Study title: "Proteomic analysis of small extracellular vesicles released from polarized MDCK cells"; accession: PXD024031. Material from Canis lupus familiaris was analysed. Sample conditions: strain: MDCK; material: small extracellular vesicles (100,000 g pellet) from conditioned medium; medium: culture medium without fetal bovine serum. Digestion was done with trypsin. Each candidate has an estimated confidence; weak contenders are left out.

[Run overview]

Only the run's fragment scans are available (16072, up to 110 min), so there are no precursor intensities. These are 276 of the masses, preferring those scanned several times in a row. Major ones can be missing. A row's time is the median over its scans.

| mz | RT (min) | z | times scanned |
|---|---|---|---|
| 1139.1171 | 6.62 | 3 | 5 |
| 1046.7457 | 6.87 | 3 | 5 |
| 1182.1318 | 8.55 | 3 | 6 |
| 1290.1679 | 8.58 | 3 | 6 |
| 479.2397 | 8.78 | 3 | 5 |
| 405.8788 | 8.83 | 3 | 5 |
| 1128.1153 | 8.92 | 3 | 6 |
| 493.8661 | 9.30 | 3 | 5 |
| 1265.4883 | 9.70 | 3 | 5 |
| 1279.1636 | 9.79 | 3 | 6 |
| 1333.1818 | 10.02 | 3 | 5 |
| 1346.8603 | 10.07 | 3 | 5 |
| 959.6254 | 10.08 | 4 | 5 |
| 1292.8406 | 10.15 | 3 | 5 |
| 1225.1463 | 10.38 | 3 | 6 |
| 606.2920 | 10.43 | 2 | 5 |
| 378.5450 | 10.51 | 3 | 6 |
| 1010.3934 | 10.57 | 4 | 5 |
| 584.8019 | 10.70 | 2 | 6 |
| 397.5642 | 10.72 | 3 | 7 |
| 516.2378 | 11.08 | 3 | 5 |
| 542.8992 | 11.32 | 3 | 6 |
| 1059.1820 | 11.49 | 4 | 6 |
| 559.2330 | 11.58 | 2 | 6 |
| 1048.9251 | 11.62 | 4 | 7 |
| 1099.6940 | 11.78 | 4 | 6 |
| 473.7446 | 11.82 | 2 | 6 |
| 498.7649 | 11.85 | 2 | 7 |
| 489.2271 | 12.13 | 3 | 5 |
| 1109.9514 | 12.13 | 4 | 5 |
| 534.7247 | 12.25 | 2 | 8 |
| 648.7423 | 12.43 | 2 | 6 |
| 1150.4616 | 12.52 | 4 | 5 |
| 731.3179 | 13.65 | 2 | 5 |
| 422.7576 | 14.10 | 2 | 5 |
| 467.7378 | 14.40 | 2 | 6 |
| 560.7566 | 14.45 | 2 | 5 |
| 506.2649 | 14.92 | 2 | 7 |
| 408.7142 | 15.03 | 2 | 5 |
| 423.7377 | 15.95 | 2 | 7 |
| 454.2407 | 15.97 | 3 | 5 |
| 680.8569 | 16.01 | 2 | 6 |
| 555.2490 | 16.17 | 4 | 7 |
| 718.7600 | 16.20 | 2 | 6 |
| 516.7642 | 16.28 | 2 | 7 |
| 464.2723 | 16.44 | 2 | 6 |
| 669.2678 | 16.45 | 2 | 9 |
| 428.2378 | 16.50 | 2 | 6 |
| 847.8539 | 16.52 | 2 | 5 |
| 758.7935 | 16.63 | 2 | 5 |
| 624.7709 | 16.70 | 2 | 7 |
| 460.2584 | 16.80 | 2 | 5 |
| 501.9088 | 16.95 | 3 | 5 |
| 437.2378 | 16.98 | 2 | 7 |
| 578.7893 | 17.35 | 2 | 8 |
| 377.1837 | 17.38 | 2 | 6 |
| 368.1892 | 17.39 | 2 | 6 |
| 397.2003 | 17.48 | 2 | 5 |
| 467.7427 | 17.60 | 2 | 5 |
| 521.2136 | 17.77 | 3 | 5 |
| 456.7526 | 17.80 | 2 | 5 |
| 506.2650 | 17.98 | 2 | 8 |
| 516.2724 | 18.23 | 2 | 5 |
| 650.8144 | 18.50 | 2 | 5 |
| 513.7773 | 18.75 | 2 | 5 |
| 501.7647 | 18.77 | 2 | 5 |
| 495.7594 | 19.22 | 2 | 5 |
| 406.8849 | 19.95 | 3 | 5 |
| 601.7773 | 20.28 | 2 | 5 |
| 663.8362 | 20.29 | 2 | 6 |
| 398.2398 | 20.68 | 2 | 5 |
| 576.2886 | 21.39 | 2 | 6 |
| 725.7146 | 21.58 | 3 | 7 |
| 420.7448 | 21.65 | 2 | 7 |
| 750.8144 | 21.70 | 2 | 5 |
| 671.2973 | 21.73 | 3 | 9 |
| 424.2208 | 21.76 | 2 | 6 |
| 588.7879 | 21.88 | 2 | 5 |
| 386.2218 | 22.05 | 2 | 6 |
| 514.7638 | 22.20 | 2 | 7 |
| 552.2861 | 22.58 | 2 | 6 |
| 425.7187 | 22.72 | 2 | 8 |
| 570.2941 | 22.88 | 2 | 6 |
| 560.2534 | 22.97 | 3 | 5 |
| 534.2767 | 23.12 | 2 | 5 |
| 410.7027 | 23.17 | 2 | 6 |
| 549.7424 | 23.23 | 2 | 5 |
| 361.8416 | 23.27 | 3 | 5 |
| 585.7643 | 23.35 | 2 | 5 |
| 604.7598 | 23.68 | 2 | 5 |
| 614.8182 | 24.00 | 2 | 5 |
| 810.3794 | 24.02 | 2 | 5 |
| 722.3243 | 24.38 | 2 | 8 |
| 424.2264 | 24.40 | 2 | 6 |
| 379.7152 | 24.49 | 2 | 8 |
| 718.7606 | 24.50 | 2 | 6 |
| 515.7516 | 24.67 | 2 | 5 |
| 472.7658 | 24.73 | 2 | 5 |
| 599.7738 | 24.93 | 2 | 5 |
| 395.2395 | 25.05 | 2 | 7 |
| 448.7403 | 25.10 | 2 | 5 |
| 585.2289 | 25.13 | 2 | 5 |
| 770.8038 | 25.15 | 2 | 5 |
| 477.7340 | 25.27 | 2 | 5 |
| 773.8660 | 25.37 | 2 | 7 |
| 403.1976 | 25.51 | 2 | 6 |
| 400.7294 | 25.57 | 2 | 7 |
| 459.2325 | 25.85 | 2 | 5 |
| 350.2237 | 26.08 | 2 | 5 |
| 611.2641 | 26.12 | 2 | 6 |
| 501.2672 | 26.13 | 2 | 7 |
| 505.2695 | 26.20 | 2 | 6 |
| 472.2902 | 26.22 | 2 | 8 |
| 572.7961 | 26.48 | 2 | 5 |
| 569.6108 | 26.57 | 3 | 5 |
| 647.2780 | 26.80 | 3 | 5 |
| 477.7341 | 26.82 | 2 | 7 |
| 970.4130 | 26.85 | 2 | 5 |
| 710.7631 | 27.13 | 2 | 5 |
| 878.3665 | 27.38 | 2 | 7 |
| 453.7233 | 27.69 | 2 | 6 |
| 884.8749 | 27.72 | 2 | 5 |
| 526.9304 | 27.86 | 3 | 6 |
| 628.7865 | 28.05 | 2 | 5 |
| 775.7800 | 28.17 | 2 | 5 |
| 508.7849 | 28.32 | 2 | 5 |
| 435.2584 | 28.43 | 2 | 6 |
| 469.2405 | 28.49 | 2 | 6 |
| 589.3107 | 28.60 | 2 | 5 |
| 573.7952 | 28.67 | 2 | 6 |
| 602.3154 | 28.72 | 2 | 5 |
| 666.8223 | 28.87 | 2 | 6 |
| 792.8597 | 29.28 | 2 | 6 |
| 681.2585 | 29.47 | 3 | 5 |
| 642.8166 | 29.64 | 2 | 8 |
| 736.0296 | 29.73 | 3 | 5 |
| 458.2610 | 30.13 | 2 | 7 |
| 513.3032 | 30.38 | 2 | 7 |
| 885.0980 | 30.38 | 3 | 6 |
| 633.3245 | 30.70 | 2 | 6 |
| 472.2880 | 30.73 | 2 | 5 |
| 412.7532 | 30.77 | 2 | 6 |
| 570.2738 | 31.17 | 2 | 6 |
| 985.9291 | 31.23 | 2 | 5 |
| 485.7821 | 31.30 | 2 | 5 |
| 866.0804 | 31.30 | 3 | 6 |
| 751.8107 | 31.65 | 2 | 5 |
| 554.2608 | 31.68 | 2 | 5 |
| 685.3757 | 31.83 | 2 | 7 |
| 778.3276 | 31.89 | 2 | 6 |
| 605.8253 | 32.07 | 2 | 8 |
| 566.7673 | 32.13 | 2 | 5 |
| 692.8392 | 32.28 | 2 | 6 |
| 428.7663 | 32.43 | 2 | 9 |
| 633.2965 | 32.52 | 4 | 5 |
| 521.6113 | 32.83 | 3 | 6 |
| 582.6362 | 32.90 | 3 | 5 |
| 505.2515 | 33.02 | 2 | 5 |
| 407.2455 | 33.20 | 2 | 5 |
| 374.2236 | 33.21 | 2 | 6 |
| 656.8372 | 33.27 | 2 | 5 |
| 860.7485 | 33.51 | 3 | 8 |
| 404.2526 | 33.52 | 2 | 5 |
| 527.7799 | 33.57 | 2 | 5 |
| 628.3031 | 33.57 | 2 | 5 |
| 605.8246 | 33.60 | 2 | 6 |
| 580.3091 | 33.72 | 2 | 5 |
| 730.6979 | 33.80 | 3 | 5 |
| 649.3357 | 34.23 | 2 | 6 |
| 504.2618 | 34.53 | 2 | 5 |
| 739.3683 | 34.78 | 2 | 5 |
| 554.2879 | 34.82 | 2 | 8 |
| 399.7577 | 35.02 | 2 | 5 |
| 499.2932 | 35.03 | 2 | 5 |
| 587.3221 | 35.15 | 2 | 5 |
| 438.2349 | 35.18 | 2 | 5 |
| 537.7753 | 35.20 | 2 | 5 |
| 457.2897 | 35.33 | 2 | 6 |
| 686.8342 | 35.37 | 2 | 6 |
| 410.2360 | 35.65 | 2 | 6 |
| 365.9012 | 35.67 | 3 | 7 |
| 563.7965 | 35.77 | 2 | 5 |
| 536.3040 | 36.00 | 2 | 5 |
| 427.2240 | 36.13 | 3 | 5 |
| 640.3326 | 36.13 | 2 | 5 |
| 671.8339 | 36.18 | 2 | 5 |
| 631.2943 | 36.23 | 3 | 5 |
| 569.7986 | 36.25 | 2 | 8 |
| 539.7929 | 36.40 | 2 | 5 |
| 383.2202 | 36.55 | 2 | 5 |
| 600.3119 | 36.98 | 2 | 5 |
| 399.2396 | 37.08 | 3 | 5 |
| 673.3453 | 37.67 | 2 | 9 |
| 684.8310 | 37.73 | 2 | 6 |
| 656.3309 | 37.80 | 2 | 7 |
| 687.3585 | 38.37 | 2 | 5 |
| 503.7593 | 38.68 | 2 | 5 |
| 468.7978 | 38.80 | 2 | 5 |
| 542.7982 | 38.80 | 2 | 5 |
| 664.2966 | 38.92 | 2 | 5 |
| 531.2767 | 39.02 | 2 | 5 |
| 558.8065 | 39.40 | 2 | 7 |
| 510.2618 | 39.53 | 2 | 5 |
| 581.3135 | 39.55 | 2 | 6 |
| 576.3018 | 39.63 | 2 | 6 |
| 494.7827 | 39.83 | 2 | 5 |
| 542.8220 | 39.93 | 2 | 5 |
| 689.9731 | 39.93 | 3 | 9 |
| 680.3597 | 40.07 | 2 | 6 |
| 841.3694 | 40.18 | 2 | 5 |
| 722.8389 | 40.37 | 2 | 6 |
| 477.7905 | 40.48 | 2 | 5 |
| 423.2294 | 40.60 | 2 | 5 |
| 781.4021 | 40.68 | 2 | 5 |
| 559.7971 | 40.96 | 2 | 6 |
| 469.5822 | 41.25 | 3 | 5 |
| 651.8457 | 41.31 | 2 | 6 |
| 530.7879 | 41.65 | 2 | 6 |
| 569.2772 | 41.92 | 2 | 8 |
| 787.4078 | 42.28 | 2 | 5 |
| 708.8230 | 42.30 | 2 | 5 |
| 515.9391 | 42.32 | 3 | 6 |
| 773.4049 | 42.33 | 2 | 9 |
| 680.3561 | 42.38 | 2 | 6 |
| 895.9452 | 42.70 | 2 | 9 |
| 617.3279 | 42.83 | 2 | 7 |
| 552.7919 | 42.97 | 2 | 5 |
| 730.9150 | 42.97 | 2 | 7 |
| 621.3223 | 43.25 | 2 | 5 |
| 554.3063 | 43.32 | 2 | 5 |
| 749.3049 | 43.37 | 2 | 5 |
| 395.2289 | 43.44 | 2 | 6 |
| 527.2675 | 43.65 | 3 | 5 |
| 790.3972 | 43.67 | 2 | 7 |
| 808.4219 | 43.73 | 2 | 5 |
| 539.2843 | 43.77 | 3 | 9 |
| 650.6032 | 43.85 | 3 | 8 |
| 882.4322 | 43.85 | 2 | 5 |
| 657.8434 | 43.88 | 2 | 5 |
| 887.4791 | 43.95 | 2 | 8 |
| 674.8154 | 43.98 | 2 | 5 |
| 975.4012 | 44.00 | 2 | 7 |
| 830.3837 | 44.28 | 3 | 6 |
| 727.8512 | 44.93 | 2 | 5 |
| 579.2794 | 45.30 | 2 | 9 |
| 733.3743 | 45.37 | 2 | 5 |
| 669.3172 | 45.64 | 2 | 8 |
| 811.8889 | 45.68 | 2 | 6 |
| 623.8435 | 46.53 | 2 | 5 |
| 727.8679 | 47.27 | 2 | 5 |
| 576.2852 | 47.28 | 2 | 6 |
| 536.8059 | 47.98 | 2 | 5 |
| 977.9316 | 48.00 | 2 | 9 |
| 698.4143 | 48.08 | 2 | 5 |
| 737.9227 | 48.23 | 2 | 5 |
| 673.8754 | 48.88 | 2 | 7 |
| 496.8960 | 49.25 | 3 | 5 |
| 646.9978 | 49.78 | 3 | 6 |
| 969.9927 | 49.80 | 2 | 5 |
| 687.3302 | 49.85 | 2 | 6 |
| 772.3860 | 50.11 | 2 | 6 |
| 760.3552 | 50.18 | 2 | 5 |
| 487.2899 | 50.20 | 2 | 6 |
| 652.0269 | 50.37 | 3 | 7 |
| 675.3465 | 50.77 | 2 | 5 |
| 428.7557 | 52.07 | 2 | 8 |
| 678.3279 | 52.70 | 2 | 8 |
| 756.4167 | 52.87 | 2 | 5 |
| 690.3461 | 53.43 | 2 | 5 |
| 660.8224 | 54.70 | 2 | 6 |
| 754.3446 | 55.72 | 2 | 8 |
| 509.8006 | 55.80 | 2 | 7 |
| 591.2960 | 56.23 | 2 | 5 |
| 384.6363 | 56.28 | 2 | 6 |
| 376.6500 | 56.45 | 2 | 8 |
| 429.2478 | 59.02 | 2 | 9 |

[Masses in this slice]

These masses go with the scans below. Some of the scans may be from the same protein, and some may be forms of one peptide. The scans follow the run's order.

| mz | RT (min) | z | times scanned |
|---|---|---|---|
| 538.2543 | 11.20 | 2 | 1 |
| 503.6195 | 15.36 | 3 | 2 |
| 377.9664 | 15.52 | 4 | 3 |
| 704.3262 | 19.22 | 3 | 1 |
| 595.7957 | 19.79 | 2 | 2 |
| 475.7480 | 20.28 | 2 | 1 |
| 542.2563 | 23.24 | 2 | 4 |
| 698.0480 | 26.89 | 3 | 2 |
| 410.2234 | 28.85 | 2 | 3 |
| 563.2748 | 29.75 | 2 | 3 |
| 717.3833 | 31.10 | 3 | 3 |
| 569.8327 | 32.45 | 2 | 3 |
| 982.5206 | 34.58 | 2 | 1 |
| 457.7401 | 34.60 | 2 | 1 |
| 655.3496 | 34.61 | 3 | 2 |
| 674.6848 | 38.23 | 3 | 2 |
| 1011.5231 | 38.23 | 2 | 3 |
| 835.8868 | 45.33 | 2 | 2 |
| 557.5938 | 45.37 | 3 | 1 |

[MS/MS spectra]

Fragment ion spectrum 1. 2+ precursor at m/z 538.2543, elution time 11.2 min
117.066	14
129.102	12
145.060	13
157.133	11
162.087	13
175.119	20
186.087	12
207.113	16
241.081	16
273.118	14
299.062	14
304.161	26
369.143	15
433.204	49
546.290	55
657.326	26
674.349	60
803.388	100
Best candidate: SGQEQIEER (almost certain)
Peak labels: 175.119: y1, 304.161: y2, 433.204: y3, 546.290: y4, 674.349: y5, 803.388: y6, 145.060: b2, 273.118: b3, 657.326: y5-NH3, 117.066: a2, 186.087: internal GQ

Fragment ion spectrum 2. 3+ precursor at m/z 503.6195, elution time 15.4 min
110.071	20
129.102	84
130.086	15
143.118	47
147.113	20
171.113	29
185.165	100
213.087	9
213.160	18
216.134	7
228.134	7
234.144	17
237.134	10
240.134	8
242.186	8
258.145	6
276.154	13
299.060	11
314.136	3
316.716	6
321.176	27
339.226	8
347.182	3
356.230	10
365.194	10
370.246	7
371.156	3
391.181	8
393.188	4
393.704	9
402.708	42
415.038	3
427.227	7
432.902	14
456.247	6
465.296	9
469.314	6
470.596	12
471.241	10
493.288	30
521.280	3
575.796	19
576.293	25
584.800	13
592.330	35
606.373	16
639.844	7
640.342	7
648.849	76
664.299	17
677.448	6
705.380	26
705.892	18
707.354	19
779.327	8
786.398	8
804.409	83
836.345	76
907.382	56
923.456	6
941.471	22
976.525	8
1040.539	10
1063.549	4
Best candidate: VLKQVHPDTGISSK (almost certain)
Peak labels: 147.113: y1, 234.144: y2, 321.176: y3, 592.330: y6, 707.354: y7, 804.409: y8, 402.708: y8++, 941.471: y9, 471.241: y9++, 1040.539: y10, 584.800: y11++, 648.849: y12++, 432.902: y12+++, 470.596: y13+++, 213.160: b2, 469.314: b4, 129.102: y1-H2O, 130.086: y1-NH3, 216.134: y2-H2O, 786.398: y8-H2O, 393.704: y8-H2O++, 923.456: y9-H2O, 575.796: y11-H2O++, 576.293: y11-NH3++, 639.844: y12-H2O++, 185.165: a2, 143.118: internal GI-CO, 171.113: internal GI, 213.087: internal PD, 228.134: internal QV, 237.134: internal VH, 240.134: internal GIS-H2O, 242.186: internal LK, 258.145: internal GIS, 314.136: internal PDT, 356.230: internal KQV, 365.194: internal QVH, 370.246: internal LKQ, 371.156: internal PDTG, 493.288: internal KQVH, 110.071: immonium H, 640.342: y12-H2O++ iso1

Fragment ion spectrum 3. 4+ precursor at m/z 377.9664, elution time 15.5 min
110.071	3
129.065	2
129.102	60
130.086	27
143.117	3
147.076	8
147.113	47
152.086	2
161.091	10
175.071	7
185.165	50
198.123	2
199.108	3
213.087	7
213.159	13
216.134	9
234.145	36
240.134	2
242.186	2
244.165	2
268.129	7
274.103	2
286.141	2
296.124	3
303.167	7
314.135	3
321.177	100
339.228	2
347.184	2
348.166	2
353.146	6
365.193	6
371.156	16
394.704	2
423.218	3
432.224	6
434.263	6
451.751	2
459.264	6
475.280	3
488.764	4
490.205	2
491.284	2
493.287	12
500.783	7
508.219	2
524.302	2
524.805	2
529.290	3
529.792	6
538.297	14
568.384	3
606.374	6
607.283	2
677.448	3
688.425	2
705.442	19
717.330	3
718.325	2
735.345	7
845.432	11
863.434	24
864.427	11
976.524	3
Same neutral mass as scan 2, at another charge and at about the same time. The peaks in common include scan 2's b2, y1, y2 and y3.
Best candidate: VLKQVHPDTGISSK (almost certain)
Peak labels: 147.113: y1, 234.145: y2, 321.177: y3, 161.091: y3++, 434.263: y4, 491.284: y5, 213.159: b2, 568.384: b5, 705.442: b6, 459.264: b8++, 538.297: b10++, 129.102: y1-H2O, 130.086: y1-NH3, 216.134: y2-H2O, 303.167: y3-H2O, 152.086: y3-H2O++, 688.425: b6-NH3, 500.783: b9-H2O++, 529.290: b10-H2O++, 529.792: b10-NH3++, 185.165: a2, 677.448: a6, 147.076: internal SS-CO, 175.071: internal SS, 213.087: internal PD, 242.186: internal LK, 274.103: internal DTG, 296.124: internal PDT-H2O, 314.135: internal PDT, 365.193: internal QVH, 371.156: internal PDTG, 493.287: internal KQVH, 110.071: immonium H

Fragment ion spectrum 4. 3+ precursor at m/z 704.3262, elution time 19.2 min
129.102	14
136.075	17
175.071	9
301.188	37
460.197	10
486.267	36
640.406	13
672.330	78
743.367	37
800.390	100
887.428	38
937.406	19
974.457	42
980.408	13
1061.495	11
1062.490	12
Best candidate: DSYKNQGSGLSSSGAGEGQGPK (highly likely)
Peak labels: 301.188: y3, 486.267: y5, 672.330: y7, 743.367: y8, 800.390: y9, 887.428: y10, 974.457: y11, 1061.495: y12, 937.406: b9, 129.102: y1-H2O, 460.197: b9-H2O++, 175.071: a2, 136.075: immonium Y, 1062.490: y12 iso1

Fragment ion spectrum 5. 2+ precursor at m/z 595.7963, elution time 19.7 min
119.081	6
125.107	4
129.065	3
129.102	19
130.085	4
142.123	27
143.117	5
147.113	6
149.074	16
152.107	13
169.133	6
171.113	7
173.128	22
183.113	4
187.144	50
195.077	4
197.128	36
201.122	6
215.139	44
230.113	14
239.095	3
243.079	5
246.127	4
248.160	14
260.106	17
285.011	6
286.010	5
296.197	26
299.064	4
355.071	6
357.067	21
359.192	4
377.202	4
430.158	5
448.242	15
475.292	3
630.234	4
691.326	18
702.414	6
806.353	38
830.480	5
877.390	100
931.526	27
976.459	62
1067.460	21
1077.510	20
Best candidate: LTVADNEAETK (almost certain)
Peak labels: 147.113: y1, 248.160: y2, 377.202: y3, 448.242: y4, 691.326: y6, 806.353: y7, 877.390: y8, 976.459: y9, 1077.510: y10, 215.139: b2, 129.102: y1-H2O, 130.085: y1-NH3, 359.192: y3-H2O, 197.128: b2-H2O, 296.197: b3-H2O, 187.144: a2, 143.117: internal VA-CO, 171.113: internal VA, 173.128: internal TV-CO, 183.113: internal TV-H2O, 201.122: internal TV, 430.158: internal ADNE

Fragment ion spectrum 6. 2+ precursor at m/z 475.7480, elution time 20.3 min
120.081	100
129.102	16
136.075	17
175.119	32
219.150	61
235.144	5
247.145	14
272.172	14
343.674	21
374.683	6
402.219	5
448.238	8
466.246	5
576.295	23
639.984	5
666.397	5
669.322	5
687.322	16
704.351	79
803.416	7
Best candidate: FVQQC[Carbamidomethyl]IR (almost certain)
Peak labels: 175.119: y1, 448.238: y3, 576.295: y4, 704.351: y5, 803.416: y6, 402.219: y6++, 247.145: b2, 687.322: y5-NH3, 219.150: a2, 120.081: immonium F

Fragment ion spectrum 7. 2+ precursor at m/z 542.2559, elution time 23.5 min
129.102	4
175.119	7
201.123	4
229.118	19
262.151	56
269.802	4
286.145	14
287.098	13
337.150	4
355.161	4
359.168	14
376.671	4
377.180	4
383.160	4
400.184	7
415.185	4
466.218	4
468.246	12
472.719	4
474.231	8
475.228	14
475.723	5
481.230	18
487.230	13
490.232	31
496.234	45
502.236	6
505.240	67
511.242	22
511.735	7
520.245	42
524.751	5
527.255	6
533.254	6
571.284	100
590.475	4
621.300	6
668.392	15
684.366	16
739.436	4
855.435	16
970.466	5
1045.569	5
Best candidate: not identified
A peptide near this m/z would explain some peaks: LDGNLPPDSR, charge 2, m/z 542.28; its peaks: 175.119: y1, 229.118: b2, 262.151: y2, 377.180: y3, 400.184: b4, 474.231: y4, 571.284: y5, 684.366: y6, 855.435: y8

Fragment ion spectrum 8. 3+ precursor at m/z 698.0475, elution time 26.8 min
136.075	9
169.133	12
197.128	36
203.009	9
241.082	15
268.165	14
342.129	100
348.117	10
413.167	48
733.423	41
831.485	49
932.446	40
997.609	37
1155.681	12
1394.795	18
Best candidate: [Acetyl]-SETAPVAPAASAPAEKTPVKK (highly likely)
Peak labels: 997.609: y9, 1155.681: y11, 1394.795: y14, 733.423: y15++, 831.485: y17++, 241.082: b2-H2O, 342.129: b3-H2O, 413.167: b4-H2O, 169.133: internal PV-CO, 197.128: internal PV, 268.165: internal APV

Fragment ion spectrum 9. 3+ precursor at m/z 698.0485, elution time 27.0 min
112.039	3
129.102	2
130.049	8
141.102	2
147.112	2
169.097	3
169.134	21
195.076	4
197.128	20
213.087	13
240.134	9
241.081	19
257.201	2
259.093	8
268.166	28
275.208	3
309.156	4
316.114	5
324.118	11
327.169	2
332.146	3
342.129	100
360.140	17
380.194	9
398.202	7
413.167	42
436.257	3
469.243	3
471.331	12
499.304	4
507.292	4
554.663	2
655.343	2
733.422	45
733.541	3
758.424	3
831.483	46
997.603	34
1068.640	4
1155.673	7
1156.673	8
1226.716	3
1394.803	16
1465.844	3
Same precursor as scan 8 and at about the same time. Shared peaks include that scan's y9, y11, y14, y15++ and y17++.
Best candidate: [Acetyl]-SETAPVAPAASAPAEKTPVKK (almost certain)
Peak labels: 147.112: y1, 275.208: y2, 471.331: y4, 997.603: y9, 499.304: y9++, 1068.640: y10, 1155.673: y11, 1226.716: y12, 1394.803: y14, 1465.844: y15, 733.422: y15++, 831.483: y17++, 130.049: b1, 259.093: b2, 360.140: b3, 129.102: y1-H2O, 241.081: b2-H2O, 342.129: b3-H2O, 413.167: b4-H2O, 332.146: a3, 141.102: internal AP-CO, 169.097: internal AP, 169.134: internal PV-CO, 197.128: internal PV, 240.134: internal APA, 268.166: internal APV, 327.169: internal PAAS, 398.202: internal PAASA, 436.257: internal PVAPA, 507.292: internal PVAPAA, 1156.673: y11 iso1

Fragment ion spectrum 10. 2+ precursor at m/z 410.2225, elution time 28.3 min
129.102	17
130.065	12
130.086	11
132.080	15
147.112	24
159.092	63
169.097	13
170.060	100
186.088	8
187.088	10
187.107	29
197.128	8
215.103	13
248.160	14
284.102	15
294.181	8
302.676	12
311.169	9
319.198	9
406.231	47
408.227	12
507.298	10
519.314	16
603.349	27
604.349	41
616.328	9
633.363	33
Best candidate: WNISATK (almost certain)
Peak labels: 147.112: y1, 248.160: y2, 319.198: y3, 406.231: y4, 519.314: y5, 633.363: y6, 129.102: y1-H2O, 130.086: y1-NH3, 616.328: y6-NH3, 284.102: b2-NH3, 159.092: immonium W

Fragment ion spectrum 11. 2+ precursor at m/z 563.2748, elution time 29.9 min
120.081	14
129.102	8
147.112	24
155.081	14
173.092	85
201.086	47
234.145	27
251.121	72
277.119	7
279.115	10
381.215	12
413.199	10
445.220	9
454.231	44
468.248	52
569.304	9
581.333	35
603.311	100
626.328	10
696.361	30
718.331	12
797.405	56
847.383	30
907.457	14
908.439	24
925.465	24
Best candidate: AEQTDLSFSK (almost certain)
Peak labels: 147.112: y1, 234.145: y2, 381.215: y3, 468.248: y4, 581.333: y5, 696.361: y6, 797.405: y7, 925.465: y8, 201.086: b2, 129.102: y1-H2O, 907.457: y8-H2O, 908.439: y8-NH3, 454.231: y8-H2O++, 173.092: a2, 120.081: immonium F

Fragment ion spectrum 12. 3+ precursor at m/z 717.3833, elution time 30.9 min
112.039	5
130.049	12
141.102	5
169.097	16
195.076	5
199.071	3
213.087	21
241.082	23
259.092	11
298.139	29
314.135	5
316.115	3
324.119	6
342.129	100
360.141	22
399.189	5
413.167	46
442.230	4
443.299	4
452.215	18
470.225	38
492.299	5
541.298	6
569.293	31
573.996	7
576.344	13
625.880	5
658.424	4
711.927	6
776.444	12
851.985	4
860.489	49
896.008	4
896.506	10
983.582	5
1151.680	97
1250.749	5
Best candidate: [Acetyl]-SETAPAETAVPAPVEKSPAKK (almost certain)
Peak labels: 443.299: y4, 658.424: y6, 983.582: y9, 492.299: y9++, 1151.680: y11, 576.344: y11++, 1250.749: y12, 625.880: y12++, 711.927: y14++, 776.444: y15++, 860.489: y17++, 896.008: y18++, 130.049: b1, 259.092: b2, 360.141: b3, 851.985: y17-NH3++, 241.082: b2-H2O, 342.129: b3-H2O, 413.167: b4-H2O, 141.102: internal AP-CO, 169.097: internal AP, 298.139: internal PAE, 399.189: internal ETAP, 442.230: internal EKSP, 470.225: internal PAETA, 541.298: internal PVEKS, 569.293: internal PAETAV

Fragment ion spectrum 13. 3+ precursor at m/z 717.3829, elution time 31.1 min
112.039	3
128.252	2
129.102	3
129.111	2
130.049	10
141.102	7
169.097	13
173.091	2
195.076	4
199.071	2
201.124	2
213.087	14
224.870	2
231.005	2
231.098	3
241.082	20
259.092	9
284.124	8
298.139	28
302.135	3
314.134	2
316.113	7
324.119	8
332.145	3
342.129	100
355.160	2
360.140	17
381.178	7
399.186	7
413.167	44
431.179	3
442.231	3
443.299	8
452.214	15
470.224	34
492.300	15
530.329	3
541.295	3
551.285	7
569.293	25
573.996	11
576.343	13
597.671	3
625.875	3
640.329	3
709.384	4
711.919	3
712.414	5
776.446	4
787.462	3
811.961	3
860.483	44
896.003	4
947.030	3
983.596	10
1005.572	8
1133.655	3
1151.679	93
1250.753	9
The same precursor as scan 12 and at about the same time. The peaks in common include that scan's y11, y11++, y12, y12++, y14++, y15++, y17++ and y18++.
Best candidate: [Acetyl]-SETAPAETAVPAPVEKSPAKK (almost certain)
Peak labels: 443.299: y4, 530.329: y5, 787.462: y7, 983.596: y9, 492.300: y9++, 1151.679: y11, 576.343: y11++, 1250.753: y12, 625.875: y12++, 711.919: y14++, 776.446: y15++, 811.961: y16++, 860.483: y17++, 896.003: y18++, 597.671: y18+++, 130.049: b1, 259.092: b2, 360.140: b3, 431.179: b4, 129.102: y1-H2O, 1133.655: y11-H2O, 241.082: b2-H2O, 342.129: b3-H2O, 413.167: b4-H2O, 231.098: a2, 332.145: a3, 141.102: internal AP-CO, 169.097: internal AP, 173.091: internal TA, 284.124: internal ETA-H2O, 298.139: internal PAE, 302.135: internal ETA, 399.186: internal ETAP, 442.231: internal EKSP, 470.224: internal PAETA, 541.295: internal PVEKS, 569.293: internal PAETAV

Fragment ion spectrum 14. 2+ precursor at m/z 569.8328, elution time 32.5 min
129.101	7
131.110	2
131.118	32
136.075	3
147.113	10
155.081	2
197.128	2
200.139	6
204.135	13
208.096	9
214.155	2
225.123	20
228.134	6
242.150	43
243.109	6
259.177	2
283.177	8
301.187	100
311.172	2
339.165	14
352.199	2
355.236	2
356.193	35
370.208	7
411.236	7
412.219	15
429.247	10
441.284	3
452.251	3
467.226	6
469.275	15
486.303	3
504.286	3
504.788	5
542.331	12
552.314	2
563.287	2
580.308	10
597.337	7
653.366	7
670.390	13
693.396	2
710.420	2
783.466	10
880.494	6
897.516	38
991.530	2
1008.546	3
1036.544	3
Best candidate: LQNLQLQPGK (almost certain)
Peak labels: 147.113: y1, 204.135: y2, 301.187: y3, 429.247: y4, 542.331: y5, 670.390: y6, 783.466: y7, 897.516: y8, 242.150: b2, 356.193: b3, 469.275: b4, 597.337: b5, 710.420: b6, 129.101: y1-H2O, 283.177: y3-H2O, 411.236: y4-H2O, 412.219: y4-NH3, 653.366: y6-NH3, 880.494: y8-NH3, 1008.546: y9-NH3, 225.123: b2-NH3, 339.165: b3-NH3, 452.251: b4-NH3, 580.308: b5-NH3, 693.396: b6-NH3, 214.155: a2, 441.284: a4, 155.081: internal PG, 200.139: internal NL-CO, 228.134: internal NL, 243.109: internal QN, 355.236: internal LQL, 370.208: internal QLQ

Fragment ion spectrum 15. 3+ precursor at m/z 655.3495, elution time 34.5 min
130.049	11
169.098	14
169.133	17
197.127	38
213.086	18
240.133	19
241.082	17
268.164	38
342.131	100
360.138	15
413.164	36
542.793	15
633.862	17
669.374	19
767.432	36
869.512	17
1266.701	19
Against scan 8, this peptide measures about 128.09 Da lighter. Shifted by that mass, divided by the ion's charge: scan 8's y9 to 869.512 (y8 here), y14 to 1266.701 (y13 here), y15++ to 669.374 (y14++ here), y17++ to 767.432 (y16++ here).
Best candidate: [Acetyl]-SETAPVAPAASAPAEKTPVK (highly likely)
Peak labels: 869.512: y8, 1266.701: y13, 633.862: y13++, 669.374: y14++, 767.432: y16++, 130.049: b1, 360.138: b3, 241.082: b2-H2O, 342.131: b3-H2O, 413.164: b4-H2O, 169.098: internal AP, 169.133: internal PV-CO, 197.127: internal PV, 240.133: internal APA, 268.164: internal APV

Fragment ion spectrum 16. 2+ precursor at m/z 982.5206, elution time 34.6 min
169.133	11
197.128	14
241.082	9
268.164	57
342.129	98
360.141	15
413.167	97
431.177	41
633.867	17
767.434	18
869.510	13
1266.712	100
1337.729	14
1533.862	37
The same neutral mass as scan 15, in a different charge state and at about the same time. Shared peaks include scan 15's b3, y8, y13 and y16++.
Best candidate: [Acetyl]-SETAPVAPAASAPAEKTPVK (highly likely)
Peak labels: 869.510: y8, 1266.712: y13, 1337.729: y14, 1533.862: y16, 767.434: y16++, 360.141: b3, 431.177: b4, 241.082: b2-H2O, 342.129: b3-H2O, 413.167: b4-H2O, 169.133: internal PV-CO, 197.128: internal PV, 268.164: internal APV

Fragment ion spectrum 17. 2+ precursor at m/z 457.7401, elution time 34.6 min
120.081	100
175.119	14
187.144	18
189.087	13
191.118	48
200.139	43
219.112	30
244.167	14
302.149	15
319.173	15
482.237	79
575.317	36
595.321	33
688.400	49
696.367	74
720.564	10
Best candidate: FATLYSGR (almost certain)
Peak labels: 175.119: y1, 319.173: y3, 482.237: y4, 595.321: y5, 696.367: y6, 219.112: b2, 302.149: b3-H2O, 191.118: a2, 120.081: immonium F

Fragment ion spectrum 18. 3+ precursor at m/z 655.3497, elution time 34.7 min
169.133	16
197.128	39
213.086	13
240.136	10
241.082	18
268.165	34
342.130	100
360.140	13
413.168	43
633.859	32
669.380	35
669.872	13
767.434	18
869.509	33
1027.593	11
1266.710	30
Same precursor as scan 15 and at about the same time. Recurring here: scan 15's b3, y8, y13, y13++, y14++ and y16++.
Best candidate: [Acetyl]-SETAPVAPAASAPAEKTPVK (highly likely)
Peak labels: 869.509: y8, 1027.593: y10, 1266.710: y13, 633.859: y13++, 669.380: y14++, 767.434: y16++, 360.140: b3, 241.082: b2-H2O, 342.130: b3-H2O, 413.168: b4-H2O, 169.133: internal PV-CO, 197.128: internal PV, 240.136: internal APA, 268.165: internal APV

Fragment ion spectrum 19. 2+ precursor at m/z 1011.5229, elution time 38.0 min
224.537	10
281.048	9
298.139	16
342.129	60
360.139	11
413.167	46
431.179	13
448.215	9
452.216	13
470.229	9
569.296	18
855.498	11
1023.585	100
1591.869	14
Compared with scan 13, this peptide measures about 128.10 Da lighter. Shared peaks include scan 13's b3 and b4. Moved by the same mass: that scan's y9 to 855.498 (y8 here), y11 to 1023.585 (y10 here).
Best candidate: [Acetyl]-SETAPAETAVPAPVEKSPAK (about even)
Peak labels: 855.498: y8, 1023.585: y10, 1591.869: y16, 360.139: b3, 431.179: b4, 342.129: b3-H2O, 413.167: b4-H2O, 298.139: internal PAE, 569.296: internal PAETAV

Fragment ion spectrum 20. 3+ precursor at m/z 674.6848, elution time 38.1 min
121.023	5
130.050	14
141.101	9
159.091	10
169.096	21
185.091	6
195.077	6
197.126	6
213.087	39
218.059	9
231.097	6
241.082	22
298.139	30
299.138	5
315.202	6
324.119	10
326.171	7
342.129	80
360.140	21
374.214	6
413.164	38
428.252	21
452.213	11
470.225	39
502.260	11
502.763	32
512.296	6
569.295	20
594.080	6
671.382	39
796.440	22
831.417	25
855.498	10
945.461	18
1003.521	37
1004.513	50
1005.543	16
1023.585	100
Against scan 13, this peptide measures about 128.09 Da lighter. Recurring here: scan 13's b1 and b3. Moved by the same mass, divided by the ion's charge: scan 13's y4 to 315.202 (y3 here), y9 to 855.498 (y8 here), y9++ to 428.252 (y8++ here), y11 to 1023.585 (y10 here), y11++ to 512.296 (y10++ here).
Best candidate: [Acetyl]-SETAPAETAVPAPVEKSPAK (highly likely)
Peak labels: 315.202: y3, 855.498: y8, 428.252: y8++, 1023.585: y10, 512.296: y10++, 796.440: y16++, 130.050: b1, 360.140: b3, 241.082: b2-H2O, 342.129: b3-H2O, 413.164: b4-H2O, 231.097: a2, 141.101: internal AP-CO, 169.096: internal AP, 185.091: internal SP, 298.139: internal PAE, 326.171: internal PVE, 470.225: internal PAETA, 569.295: internal PAETAV

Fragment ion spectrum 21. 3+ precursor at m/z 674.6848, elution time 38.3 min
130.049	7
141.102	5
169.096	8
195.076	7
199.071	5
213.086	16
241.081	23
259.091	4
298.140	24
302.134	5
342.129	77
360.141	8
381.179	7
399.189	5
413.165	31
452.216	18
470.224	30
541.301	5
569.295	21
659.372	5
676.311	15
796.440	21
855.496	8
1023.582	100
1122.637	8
Same precursor as scan 20 and at about the same time. The peaks in common include scan 20's b1, b3, y8, y10 and y16++.
Best candidate: [Acetyl]-SETAPAETAVPAPVEKSPAK (highly likely)
Peak labels: 659.372: y6, 855.496: y8, 1023.582: y10, 1122.637: y11, 796.440: y16++, 130.049: b1, 259.091: b2, 360.141: b3, 241.081: b2-H2O, 342.129: b3-H2O, 413.165: b4-H2O, 141.102: internal AP-CO, 169.096: internal AP, 298.140: internal PAE, 302.134: internal ETA, 399.189: internal ETAP, 470.224: internal PAETA, 541.301: internal PVEKS, 569.295: internal PAETAV

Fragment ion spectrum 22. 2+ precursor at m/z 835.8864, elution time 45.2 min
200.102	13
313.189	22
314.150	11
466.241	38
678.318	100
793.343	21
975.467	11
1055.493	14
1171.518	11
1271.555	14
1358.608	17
Best candidate: QALSTDYVDPDYQR (almost certain)
Peak labels: 466.241: y3, 678.318: y5, 793.343: y6, 1055.493: y8, 1271.555: y10, 1358.608: y11, 200.102: b2, 313.189: b3

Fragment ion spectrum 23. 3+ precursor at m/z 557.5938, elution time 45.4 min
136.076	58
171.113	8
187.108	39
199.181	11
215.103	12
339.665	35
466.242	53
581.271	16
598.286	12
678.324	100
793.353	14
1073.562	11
The same neutral mass as scan 22, in a different charge state and at about the same time. The peaks in common include scan 22's y3, y5 and y6.
Best candidate: QALSTDYVDPDYQR (highly likely)
Peak labels: 466.242: y3, 581.271: y4, 678.324: y5, 339.665: y5++, 793.353: y6, 598.286: b6-H2O, 187.108: internal VD-CO, 215.103: internal VD, 136.076: immonium Y

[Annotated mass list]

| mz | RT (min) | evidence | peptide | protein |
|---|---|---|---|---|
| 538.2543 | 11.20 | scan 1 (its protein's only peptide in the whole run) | SGQEQIEER | HIP1R (rests on one peptide) |
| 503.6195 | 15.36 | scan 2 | VLKQVHPDTGISSK | Histone H2B (A0A8C0TVM6) |
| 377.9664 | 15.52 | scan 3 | VLKQVHPDTGISSK | Histone H2B (A0A8C0TVM6) |
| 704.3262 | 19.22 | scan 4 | DSYKNQGSGLSSSGAGEGQGPK | EPRS1 |
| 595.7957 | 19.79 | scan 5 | LTVADNEAETK | EPRS1 |
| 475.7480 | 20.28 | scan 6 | FVQQC[Carbamidomethyl]IR | ARHGAP27 |
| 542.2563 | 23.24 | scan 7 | unassigned | - |
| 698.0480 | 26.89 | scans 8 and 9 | [Acetyl]-SETAPVAPAASAPAEKTPVKK | a variant or close relative of Histone H2B (A0A8C0TVM6) |
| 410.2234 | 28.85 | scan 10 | WNISATK | EPRS1 |
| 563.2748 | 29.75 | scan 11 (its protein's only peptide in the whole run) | AEQTDLSFSK | B2M (rests on one peptide) |
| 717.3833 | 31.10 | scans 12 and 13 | [Acetyl]-SETAPAETAVPAPVEKSPAKK | a variant or close relative of Histone H2B (A0A8C0TVM6) |
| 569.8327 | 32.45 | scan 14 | LQNLQLQPGK | Sterol carrier protein 2 (A0A8C0MI77) |
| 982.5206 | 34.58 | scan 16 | [Acetyl]-SETAPVAPAASAPAEKTPVK | a variant or close relative of Histone H2B (A0A8C0TVM6) |
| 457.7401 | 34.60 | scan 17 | FATLYSGR | ENDOD1 |
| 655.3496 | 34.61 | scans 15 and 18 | [Acetyl]-SETAPVAPAASAPAEKTPVK | a variant or close relative of Histone H2B (A0A8C0TVM6) |
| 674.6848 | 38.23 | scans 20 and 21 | [Acetyl]-SETAPAETAVPAPVEKSPAK | a variant or close relative of Histone H2B (A0A8C0TVM6) |
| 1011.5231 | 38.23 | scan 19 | [Acetyl]-SETAPAETAVPAPVEKSPAK (uncertain) | a variant or close relative of Histone H2B (A0A8C0TVM6), if the peptide is right |
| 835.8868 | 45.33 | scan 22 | QALSTDYVDPDYQR | ENDOD1 |
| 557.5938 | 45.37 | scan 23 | QALSTDYVDPDYQR | ENDOD1 |

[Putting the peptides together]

- Scans 2, 3, 8, 9, 12, 13, 15, 16, 18, 20 and 21: 5 peptides of Histone H2B (A0A8C0TVM6) or of its close relatives. Scan 19 may belong here too.
- Scans 4, 5 and 10: 3 peptides of Bifunctional glutamate/proline--tRNA ligase (EPRS1, A0A8P0SFT2). These scans cover residues 167-173, 985-1006 and 1387-1397 of its 1509 residues.
- Scans 17, 22 and 23: 2 peptides of Endonuclease domain containing 1 (ENDOD1, A0A8C0NW49). These scans cover residues 65-72 and 129-142 of its 501 residues.